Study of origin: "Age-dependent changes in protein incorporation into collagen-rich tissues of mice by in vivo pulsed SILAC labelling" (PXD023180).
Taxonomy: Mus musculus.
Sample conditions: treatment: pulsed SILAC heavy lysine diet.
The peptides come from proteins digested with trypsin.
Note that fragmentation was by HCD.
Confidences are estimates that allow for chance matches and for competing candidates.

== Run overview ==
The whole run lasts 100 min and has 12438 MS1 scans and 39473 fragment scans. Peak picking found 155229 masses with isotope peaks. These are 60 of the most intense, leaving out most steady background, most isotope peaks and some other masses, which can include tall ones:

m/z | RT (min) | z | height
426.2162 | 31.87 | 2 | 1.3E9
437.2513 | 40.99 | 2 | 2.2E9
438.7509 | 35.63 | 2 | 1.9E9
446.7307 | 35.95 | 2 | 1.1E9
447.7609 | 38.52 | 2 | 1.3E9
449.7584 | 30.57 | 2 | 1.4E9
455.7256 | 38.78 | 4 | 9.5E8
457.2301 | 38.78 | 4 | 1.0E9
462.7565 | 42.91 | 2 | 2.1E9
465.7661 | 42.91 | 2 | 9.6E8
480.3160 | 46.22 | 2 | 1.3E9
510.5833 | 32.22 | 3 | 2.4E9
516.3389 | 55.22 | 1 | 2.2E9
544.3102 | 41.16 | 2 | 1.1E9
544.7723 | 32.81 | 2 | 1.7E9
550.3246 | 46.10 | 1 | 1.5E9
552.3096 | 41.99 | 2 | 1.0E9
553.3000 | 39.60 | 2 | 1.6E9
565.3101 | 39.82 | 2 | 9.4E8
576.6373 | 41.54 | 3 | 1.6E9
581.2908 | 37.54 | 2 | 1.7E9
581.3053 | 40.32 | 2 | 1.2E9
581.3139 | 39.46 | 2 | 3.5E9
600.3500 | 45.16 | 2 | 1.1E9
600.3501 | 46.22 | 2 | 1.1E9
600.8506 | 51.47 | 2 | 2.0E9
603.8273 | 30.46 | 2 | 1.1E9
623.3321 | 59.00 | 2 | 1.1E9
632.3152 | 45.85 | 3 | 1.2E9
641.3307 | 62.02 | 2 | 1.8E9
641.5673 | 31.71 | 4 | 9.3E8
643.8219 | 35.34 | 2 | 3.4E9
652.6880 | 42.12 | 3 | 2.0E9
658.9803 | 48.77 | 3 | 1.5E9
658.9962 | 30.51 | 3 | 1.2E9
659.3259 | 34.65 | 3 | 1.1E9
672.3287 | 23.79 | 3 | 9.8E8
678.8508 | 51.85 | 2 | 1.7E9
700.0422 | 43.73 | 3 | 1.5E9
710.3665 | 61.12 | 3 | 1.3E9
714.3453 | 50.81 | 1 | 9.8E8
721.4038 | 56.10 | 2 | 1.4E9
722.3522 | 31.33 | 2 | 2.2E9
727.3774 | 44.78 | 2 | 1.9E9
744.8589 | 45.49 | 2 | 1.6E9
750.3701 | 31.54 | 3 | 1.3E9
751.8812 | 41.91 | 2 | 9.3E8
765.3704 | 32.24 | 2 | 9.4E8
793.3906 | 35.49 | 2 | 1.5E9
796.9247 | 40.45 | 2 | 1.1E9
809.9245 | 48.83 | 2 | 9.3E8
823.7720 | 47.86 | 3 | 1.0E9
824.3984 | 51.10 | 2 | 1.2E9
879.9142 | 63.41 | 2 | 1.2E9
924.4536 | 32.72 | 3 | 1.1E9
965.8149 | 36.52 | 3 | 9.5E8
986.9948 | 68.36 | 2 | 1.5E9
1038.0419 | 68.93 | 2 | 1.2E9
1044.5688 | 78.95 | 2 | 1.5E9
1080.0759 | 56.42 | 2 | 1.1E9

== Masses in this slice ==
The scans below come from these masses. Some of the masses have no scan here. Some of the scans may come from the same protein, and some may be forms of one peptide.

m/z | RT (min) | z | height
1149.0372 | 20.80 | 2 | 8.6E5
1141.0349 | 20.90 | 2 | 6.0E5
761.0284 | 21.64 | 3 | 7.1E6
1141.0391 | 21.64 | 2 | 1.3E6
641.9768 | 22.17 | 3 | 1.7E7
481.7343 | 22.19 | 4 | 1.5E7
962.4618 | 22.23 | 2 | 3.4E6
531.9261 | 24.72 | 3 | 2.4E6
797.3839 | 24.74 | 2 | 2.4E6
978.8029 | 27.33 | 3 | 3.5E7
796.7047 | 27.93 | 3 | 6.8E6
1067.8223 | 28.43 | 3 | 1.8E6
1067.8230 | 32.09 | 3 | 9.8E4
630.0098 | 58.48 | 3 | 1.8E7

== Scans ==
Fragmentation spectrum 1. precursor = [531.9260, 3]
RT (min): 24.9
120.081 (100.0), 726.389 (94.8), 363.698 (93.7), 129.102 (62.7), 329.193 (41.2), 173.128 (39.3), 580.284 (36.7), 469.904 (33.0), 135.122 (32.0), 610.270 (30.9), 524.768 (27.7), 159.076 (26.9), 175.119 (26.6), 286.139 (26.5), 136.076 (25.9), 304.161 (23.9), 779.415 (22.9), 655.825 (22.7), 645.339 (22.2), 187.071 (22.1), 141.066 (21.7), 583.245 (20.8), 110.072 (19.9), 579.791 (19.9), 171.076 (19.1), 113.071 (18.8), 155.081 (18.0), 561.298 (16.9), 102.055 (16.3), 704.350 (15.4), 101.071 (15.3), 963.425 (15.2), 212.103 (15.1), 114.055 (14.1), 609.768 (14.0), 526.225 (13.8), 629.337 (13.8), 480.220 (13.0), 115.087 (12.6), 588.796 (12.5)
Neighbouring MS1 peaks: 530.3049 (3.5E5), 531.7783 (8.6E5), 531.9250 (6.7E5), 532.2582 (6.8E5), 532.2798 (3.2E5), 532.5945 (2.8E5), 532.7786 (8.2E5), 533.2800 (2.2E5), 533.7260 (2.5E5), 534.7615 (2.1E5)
Possible sequences:
1. GEPGGAGADGVPGKDGPR - 0.90
Peaks accounted for:
102.055 immonium E
159.076 a2
175.119 y1
187.071 b2
212.103 int PGG
329.193 y3
363.698 y7^2
469.904 y16^3
526.225 b7
629.337 y6
655.825 y15^2
704.350 y16^2
726.389 y7

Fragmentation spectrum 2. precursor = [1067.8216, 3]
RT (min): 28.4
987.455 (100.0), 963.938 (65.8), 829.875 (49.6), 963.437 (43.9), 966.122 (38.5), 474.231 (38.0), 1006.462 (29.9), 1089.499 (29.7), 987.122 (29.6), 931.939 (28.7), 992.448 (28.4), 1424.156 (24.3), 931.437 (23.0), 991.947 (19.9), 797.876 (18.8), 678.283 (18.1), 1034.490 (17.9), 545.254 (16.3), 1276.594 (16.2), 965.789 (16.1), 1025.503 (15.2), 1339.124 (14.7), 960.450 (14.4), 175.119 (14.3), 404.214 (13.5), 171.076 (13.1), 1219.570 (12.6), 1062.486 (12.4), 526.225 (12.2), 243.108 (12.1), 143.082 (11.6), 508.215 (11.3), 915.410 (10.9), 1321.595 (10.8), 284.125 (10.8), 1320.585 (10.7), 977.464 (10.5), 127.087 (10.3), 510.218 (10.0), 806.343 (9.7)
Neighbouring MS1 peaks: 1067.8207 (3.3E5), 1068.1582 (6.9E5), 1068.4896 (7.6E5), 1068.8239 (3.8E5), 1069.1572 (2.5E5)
Possible sequences:
1. GGAGP[Oxidation]P[Oxidation]GPEGGKGPAGPP[Oxidation]GPP[Oxidation]GASGSP[Oxidation]GLQGM[Oxidation]P[Oxidation]GER - 0.30
Peaks accounted for:
175.119 y1
243.108 b4
284.125 int GP[Oxidation]P[Oxidation]
474.231 y4
508.215 b7-H2O
510.218 int P[Oxidation]P[Oxidation]GPE
526.225 b7
545.254 y10^2
678.283 y6
797.876 y17-CH4SO^2
806.343 y7
829.875 y17^2
931.437 y20-CH4SO^2
931.939 y20-CH4SO^2 iso1
963.437 y20^2
963.938 y20^2 iso1
991.947 y21^2
992.448 y21^2 iso1
1025.503 y10-CH4SO
1089.499 y10
1219.570 b15
1276.594 b16
1320.585 y13
1321.595 y13 iso1

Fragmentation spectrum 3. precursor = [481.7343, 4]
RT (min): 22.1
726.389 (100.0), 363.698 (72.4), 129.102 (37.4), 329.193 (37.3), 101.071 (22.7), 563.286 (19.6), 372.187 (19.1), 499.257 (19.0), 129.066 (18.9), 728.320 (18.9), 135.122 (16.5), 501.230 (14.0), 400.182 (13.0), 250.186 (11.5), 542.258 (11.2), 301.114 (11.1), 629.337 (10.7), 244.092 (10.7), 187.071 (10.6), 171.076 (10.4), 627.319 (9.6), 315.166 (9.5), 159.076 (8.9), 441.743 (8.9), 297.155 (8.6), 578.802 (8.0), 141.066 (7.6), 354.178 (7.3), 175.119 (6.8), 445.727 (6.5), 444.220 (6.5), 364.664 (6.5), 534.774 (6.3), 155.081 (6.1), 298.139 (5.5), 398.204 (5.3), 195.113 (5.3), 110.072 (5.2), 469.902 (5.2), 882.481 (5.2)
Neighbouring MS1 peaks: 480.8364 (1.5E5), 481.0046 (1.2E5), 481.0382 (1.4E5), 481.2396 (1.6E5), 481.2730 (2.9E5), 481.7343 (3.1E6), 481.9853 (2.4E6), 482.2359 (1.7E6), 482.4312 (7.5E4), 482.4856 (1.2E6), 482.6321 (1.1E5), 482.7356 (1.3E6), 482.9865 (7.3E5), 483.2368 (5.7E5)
Relative to scan 1, the neutral mass is about 330.15 Da heavier. The peaks in common include that scan's b2, y1, y3, y6, y7 and y7^2.
Possible sequences:
1. GEKGEP[Oxidation]GGAGADGVPGKDGPR - 0.75
Peaks accounted for:
101.071 int GA-CO
129.066 int GA
155.081 int PG
159.076 a2
171.076 int P[Oxidation]G
175.119 y1
187.071 b2
244.092 int GAD
297.155 b3-H2O
298.139 b3-NH3
301.114 int GADG
315.166 b3
329.193 y3
354.178 b4-H2O
363.698 y7^2
364.664 b8^2
372.187 b4
398.204 int PGKD
400.182 b9^2
441.743 y9^2
444.220 y4
499.257 y10^2
501.230 b5
534.774 y11^2
563.286 y12^2
627.319 y14^2
629.337 y6
726.389 y7
728.320 b8
882.481 y9

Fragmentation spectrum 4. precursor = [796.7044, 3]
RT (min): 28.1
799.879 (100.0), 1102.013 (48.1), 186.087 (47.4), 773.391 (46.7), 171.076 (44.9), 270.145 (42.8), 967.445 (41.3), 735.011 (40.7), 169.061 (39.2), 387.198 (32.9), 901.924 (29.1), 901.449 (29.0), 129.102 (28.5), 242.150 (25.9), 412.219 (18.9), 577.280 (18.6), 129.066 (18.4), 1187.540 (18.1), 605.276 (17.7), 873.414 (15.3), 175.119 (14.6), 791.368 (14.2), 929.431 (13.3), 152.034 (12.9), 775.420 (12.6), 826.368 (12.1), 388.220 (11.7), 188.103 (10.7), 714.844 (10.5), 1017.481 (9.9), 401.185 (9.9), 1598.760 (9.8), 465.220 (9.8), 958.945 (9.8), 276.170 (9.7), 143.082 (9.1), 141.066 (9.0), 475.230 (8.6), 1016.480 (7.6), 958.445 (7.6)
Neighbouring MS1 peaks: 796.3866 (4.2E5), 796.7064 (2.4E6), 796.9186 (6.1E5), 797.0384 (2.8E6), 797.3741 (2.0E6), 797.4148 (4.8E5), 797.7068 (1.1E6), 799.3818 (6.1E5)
Possible sequences:
1. GQP[Oxidation]GVMGFP[Oxidation]GP[Oxidation]KGNDGAP[Oxidation]GKNGER - 0.70
Peaks accounted for:
129.066 int GA
143.082 int P[Oxidation]G-CO
169.061 b2-NH3
171.076 int P[Oxidation]G
175.119 y1
186.087 b2
242.150 int P[Oxidation]K
270.145 int P[Oxidation]GV
387.198 y7^2
401.185 int P[Oxidation]GVM
412.219 int P[Oxidation]GP[Oxidation]K
475.230 y4
605.276 int P[Oxidation]GVMGF
714.844 y14^2
735.011 y22^3
773.391 y7
791.368 y16-NH3^2
799.879 y16^2
873.414 y17^2
901.449 y9
901.924 y18^2
958.445 y19-H2O^2
958.945 y19-H2O^2 iso1
967.445 y19^2
1016.480 y10
1102.013 y22^2
1187.540 y12
1598.760 y16

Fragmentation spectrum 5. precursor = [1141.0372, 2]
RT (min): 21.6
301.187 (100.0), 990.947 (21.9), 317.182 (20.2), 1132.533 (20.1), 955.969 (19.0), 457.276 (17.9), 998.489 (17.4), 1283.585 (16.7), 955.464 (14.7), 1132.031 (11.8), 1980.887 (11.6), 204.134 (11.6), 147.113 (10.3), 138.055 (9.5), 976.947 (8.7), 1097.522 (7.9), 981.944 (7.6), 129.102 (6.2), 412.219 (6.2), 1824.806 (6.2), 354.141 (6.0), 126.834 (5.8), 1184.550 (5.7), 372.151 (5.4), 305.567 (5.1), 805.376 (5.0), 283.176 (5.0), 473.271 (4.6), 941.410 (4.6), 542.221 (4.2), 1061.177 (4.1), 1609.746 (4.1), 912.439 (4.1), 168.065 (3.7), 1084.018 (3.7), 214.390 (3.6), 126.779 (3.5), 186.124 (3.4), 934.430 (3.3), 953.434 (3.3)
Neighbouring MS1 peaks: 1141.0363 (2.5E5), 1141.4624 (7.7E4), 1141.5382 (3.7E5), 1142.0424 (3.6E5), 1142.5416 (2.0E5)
Possible sequences:
1. GGP[Oxidation]GSP[Oxidation]GP[Oxidation]KGEKGEP[Oxidation]GGAGADGVPGK - 0.40
Peaks accounted for:
129.102 y1-H2O
147.113 y1
186.124 y2-H2O
204.134 y2
283.176 y3-H2O
301.187 y3
354.141 b5-H2O
372.151 b5
412.219 int P[Oxidation]GP[Oxidation]K
457.276 y5
542.221 b7
941.410 b22^2
955.464 y21^2
955.969 y21^2 iso1
981.944 b23-H2O^2
990.947 b23^2
998.489 y12
1084.018 y24^2
1097.522 b12
1132.031 precursor-H2O^2
1132.533 precursor-NH3^2
1184.550 y14
1283.585 b14
1824.806 b21
1980.887 b23

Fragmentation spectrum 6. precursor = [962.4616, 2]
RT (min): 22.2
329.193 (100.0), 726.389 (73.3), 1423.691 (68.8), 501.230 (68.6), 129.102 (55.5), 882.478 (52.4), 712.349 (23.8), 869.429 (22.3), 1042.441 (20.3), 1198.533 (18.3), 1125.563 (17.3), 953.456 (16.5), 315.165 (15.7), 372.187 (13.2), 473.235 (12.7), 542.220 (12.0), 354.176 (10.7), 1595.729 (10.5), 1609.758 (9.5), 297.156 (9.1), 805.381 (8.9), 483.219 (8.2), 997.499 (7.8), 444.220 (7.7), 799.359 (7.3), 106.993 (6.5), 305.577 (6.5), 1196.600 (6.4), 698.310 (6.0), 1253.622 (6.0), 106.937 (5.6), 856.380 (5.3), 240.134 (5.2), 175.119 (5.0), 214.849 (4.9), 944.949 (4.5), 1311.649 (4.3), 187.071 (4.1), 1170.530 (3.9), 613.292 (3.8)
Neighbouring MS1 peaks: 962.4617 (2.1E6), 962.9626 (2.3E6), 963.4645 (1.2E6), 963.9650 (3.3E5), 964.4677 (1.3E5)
Relative to scan 1, the neutral mass is about 330.15 Da heavier. Recurring here: scan 1's b2, y1, y3 and y7. Moved by the same mass, divided by the ion's charge: scan 1's b7 to 856.380 (b10 here), y16^2 to 869.429 (y19^2 here).
Possible sequences:
1. GEKGEP[Oxidation]GGAGADGVPGKDGPR - 0.75
Peaks accounted for:
175.119 y1
187.071 b2
297.156 b3-H2O
315.165 b3
329.193 y3
354.176 b4-H2O
372.187 b4
444.220 y4
473.235 a5
483.219 b5-H2O
501.230 b5
712.349 y16^2
726.389 y7
799.359 b9
805.381 y18^2
856.380 b10
869.429 y19^2
882.478 y9
953.456 precursor-H2O^2
997.499 y10
1042.441 b12
1125.563 y12
1170.530 a14
1196.600 y13
1198.533 b14
1253.622 y14
1423.691 y16
1595.729 b18
1609.758 y18

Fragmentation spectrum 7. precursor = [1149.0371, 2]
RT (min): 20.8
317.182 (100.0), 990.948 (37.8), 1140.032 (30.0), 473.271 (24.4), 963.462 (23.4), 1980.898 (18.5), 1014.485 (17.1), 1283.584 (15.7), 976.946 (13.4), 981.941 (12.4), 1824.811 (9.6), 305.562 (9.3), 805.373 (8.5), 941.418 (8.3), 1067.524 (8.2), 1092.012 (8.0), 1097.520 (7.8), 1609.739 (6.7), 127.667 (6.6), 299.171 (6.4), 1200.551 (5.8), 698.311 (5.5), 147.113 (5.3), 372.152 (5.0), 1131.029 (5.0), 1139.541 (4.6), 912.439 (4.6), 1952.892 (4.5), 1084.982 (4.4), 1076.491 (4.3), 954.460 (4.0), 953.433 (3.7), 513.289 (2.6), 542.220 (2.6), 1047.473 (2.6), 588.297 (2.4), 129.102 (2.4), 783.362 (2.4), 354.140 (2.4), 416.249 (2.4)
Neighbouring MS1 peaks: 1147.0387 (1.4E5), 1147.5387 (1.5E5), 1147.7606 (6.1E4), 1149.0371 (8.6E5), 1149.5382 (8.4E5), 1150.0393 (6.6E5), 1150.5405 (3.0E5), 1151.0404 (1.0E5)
Possible sequences:
1. GGP[Oxidation]GSP[Oxidation]GP[Oxidation]KGEKGEP[Oxidation]GGAGADGVP[Oxidation]GK - 0.40
Peaks accounted for:
129.102 y1-H2O
147.113 y1
299.171 y3-H2O
317.182 y3
354.140 b5-H2O
372.152 b5
416.249 y4
473.271 y5
542.220 b7
588.297 y6
783.362 b9
941.418 b22^2
954.460 y21-H2O^2
963.462 y21^2
981.941 b23-H2O^2
990.948 b23^2
1014.485 y12
1047.473 b24^2
1092.012 y24^2
1097.520 b12
1140.032 precursor-H2O^2
1200.551 y14
1283.584 b14
1824.811 b21
1952.892 a23
1980.898 b23

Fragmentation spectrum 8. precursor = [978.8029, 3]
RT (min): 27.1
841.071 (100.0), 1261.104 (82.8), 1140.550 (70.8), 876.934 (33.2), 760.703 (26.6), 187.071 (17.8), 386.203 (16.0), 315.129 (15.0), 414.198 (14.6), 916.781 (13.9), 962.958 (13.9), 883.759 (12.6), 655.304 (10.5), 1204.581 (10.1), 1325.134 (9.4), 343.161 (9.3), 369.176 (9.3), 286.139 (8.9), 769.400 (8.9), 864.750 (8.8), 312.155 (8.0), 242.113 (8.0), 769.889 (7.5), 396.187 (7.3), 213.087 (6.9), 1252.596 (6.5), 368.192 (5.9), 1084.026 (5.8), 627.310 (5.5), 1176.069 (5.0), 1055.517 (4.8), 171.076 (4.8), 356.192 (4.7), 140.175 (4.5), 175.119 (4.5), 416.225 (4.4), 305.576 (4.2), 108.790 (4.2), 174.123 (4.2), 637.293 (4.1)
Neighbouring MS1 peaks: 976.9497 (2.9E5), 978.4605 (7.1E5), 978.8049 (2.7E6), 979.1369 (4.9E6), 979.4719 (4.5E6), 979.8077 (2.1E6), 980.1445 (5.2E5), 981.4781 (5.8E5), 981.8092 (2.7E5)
Possible sequences:
1. GEVGAP[Oxidation]GAP[Oxidation]GGKGDSGAP[Oxidation]GERGPP[Oxidation]GTAGIP[Oxidation]GAR - 0.35
Peaks accounted for:
171.076 int P[Oxidation]G
175.119 y1
187.071 b2
242.113 int GAP[Oxidation]
286.139 b3
343.161 b4
356.192 int P[Oxidation]GGK
369.176 int PP[Oxidation]GT
386.203 a5
396.187 b5-H2O
414.198 b5
416.225 y4
627.310 a8
637.293 b8-H2O
655.304 b8
876.934 y19^2
883.759 y30^3
916.781 y31^3
962.958 y21^2
1055.517 y23^2
1084.026 y24^2
1140.550 y25^2
1176.069 y26^2
1204.581 y27^2
1252.596 y28-NH3^2
1261.104 y28^2
1325.134 y30^2

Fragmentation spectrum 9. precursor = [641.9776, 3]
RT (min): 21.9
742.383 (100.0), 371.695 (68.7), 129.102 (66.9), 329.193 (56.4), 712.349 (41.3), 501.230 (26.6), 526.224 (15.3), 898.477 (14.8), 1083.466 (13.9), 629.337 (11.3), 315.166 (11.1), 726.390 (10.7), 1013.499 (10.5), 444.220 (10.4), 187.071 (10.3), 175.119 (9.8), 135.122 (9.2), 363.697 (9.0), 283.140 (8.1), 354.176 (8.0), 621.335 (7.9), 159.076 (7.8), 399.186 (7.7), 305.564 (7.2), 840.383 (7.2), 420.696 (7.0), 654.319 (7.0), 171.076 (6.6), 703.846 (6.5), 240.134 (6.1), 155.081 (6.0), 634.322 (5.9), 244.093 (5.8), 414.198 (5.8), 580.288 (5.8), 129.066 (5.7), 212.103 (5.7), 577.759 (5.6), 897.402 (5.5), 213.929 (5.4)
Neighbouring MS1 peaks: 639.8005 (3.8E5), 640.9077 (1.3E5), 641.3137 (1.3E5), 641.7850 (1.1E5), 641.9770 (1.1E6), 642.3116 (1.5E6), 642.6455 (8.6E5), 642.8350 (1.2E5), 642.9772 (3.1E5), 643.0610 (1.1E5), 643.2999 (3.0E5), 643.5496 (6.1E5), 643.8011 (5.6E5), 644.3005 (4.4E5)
Compared with scan 1, this peptide measures about 330.15 Da heavier. Recurring here: that scan's b2, y1, y3 and y6.
Possible sequences:
1. GEKGEPGGAGADGVP[Oxidation]GKDGPR - 0.75
Peaks accounted for:
129.066 int GA
155.081 int PG
159.076 a2
171.076 int P[Oxidation]G
175.119 y1
187.071 b2
212.103 int PGG
244.093 int GAD
283.140 int PGGA
315.166 b3
329.193 y3
354.176 b4-H2O
371.695 y7^2
414.198 int P[Oxidation]GKD
420.696 b10^2
444.220 y4
501.230 b5
629.337 y6
712.349 y16^2
742.383 y7
840.383 b10
898.477 y9
1013.499 y10
1083.466 b13

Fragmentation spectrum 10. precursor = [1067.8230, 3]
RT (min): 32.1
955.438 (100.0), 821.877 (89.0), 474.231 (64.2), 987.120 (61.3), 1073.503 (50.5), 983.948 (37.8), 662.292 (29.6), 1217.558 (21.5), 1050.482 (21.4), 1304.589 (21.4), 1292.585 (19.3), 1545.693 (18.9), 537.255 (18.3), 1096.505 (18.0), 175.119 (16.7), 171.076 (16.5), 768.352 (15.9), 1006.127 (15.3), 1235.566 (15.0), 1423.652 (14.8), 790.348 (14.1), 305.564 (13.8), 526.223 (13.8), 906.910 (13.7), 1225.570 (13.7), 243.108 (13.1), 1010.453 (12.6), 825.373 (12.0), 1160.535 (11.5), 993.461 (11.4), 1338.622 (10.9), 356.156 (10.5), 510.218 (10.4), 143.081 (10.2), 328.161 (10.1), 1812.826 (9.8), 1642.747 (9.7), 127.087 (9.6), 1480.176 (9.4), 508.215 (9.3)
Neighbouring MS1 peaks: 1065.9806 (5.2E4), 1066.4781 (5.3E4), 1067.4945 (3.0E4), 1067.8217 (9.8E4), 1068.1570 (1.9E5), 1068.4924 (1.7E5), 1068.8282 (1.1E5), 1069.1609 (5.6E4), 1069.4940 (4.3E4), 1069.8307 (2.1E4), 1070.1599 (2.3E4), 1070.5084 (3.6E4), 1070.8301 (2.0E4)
Possible sequences:
1. GGAGP[Oxidation]P[Oxidation]GPEGGKGP[Oxidation]AGPP[Oxidation]GPP[Oxidation]GASGSP[Oxidation]GLQGMP[Oxidation]GER - 0.40
Peaks accounted for:
143.081 int GP[Oxidation]-CO
171.076 int GP[Oxidation]
175.119 y1
243.108 b4
328.161 a5
356.156 b5
474.231 y4
508.215 b7-H2O
510.218 int P[Oxidation]P[Oxidation]GPE
526.223 b7
537.255 y10^2
662.292 y6
790.348 y7
821.877 y17^2
906.910 y19^2
955.438 y20^2
983.948 y21^2
1006.127 y33^3
1010.453 y22-H2O^2
1073.503 y10
1160.535 y11
1217.558 y12
1225.570 y27^2
1235.566 b15
1292.585 b16
1304.589 y13
1338.622 y29^2
1423.652 y31^2
1480.176 y32^2
1545.693 y16
1642.747 y17
1812.826 y19

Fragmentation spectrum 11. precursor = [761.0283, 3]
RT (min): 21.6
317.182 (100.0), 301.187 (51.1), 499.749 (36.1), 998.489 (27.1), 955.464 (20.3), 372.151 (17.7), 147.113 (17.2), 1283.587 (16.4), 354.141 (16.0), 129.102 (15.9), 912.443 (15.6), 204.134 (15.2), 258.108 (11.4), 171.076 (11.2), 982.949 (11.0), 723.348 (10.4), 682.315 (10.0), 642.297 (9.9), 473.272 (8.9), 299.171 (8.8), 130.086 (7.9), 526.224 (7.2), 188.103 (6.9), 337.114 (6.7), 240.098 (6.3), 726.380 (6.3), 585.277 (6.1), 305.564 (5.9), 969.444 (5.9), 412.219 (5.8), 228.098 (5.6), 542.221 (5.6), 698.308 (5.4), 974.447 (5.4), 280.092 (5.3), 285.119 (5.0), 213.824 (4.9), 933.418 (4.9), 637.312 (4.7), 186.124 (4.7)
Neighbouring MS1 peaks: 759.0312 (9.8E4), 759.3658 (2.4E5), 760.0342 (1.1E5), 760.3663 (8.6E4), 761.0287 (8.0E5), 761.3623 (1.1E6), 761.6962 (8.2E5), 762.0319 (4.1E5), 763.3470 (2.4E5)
Possible sequences:
1. GGP[Oxidation]GSP[Oxidation]GP[Oxidation]KGEKGEPGGAGADGVP[Oxidation]GK - 0.40
Peaks accounted for:
129.102 y1-H2O
130.086 y1-NH3
147.113 y1
171.076 int GP[Oxidation]
186.124 y2-H2O
204.134 y2
228.098 b3
240.098 int P[Oxidation]GS-H2O
258.108 int P[Oxidation]GS
285.119 b4
299.171 y3-H2O
317.182 y3
354.141 b5-H2O
372.151 b5
412.219 int P[Oxidation]GP[Oxidation]K
473.272 y5
499.749 y12^2
542.221 b7
642.297 b14^2
682.315 b15-NH3^2
933.418 b22^2
955.464 y21^2
982.949 b23^2
998.489 y12
1283.587 b14

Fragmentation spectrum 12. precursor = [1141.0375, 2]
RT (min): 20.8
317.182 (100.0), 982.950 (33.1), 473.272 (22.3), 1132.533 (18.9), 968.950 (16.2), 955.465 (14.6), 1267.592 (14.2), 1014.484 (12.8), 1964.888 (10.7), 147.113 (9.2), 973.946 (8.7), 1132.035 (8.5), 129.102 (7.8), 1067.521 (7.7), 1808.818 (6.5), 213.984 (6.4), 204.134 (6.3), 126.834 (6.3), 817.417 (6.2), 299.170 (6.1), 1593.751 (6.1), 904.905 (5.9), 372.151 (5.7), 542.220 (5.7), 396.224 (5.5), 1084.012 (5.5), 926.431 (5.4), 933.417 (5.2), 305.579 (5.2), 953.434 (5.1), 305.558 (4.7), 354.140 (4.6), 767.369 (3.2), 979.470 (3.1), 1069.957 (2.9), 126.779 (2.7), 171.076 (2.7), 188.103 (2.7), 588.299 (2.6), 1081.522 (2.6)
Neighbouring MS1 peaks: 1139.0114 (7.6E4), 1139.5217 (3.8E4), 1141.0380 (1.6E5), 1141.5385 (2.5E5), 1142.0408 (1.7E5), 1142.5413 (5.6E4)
Possible sequences:
1. GGP[Oxidation]GSP[Oxidation]GPKGEKGEP[Oxidation]GGAGADGVP[Oxidation]GK - 0.70
Peaks accounted for:
129.102 y1-H2O
147.113 y1
171.076 int GP[Oxidation]
204.134 y2
299.170 y3-H2O
317.182 y3
354.140 b5-H2O
372.151 b5
396.224 int P[Oxidation]GPK
473.272 y5
542.220 b7
588.299 y6
767.369 b9
904.905 b21^2
933.417 b22^2
953.434 b11
955.465 y21^2
973.946 b23-H2O^2
982.950 b23^2
1014.484 y12
1081.522 b12
1084.012 y24^2
1132.035 precursor-H2O^2
1132.533 precursor-NH3^2
1267.592 b14
1808.818 b21
1964.888 b23

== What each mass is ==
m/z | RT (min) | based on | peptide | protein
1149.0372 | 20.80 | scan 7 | GGP[Oxidation]GSP[Oxidation]GP[Oxidation]KGEKGEP[Oxidation]GGAGADGVP[Oxidation]GK (only a guess) | Col3a1, if the peptide is right
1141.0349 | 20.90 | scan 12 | GGP[Oxidation]GSP[Oxidation]GPKGEKGEP[Oxidation]GGAGADGVP[Oxidation]GK (uncertain) | Col3a1, if the peptide is right
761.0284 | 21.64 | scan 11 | GGP[Oxidation]GSP[Oxidation]GP[Oxidation]KGEKGEPGGAGADGVP[Oxidation]GK (only a guess) | Col3a1, if the peptide is right
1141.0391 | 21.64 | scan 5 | GGP[Oxidation]GSP[Oxidation]GP[Oxidation]KGEKGEP[Oxidation]GGAGADGVPGK (only a guess) | Col3a1, if the peptide is right
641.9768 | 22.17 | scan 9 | GEKGEPGGAGADGVP[Oxidation]GKDGPR (uncertain) | Col3a1, if the peptide is right
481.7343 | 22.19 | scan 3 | GEKGEP[Oxidation]GGAGADGVPGKDGPR (uncertain) | Col3a1, if the peptide is right
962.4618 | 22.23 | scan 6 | GEKGEP[Oxidation]GGAGADGVPGKDGPR (uncertain) | Col3a1, if the peptide is right
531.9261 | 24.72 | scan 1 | GEPGGAGADGVPGKDGPR | Col3a1
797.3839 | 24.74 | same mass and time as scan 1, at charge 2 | GEPGGAGADGVPGKDGPR | Col3a1
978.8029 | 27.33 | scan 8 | GEVGAP[Oxidation]GAP[Oxidation]GGKGDSGAP[Oxidation]GERGPP[Oxidation]GTAGIP[Oxidation]GAR (only a guess) | Col3a1, if the peptide is right
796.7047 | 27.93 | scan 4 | GQP[Oxidation]GVMGFP[Oxidation]GP[Oxidation]KGNDGAP[Oxidation]GKNGER (uncertain) | Col3a1, if the peptide is right
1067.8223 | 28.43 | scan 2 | GGAGP[Oxidation]P[Oxidation]GPEGGKGPAGPP[Oxidation]GPP[Oxidation]GASGSP[Oxidation]GLQGM[Oxidation]P[Oxidation]GER (only a guess) | Col3a1, if the peptide is right
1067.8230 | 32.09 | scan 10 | GGAGP[Oxidation]P[Oxidation]GPEGGKGP[Oxidation]AGPP[Oxidation]GPP[Oxidation]GASGSP[Oxidation]GLQGMP[Oxidation]GER (only a guess) | Col3a1, if the peptide is right
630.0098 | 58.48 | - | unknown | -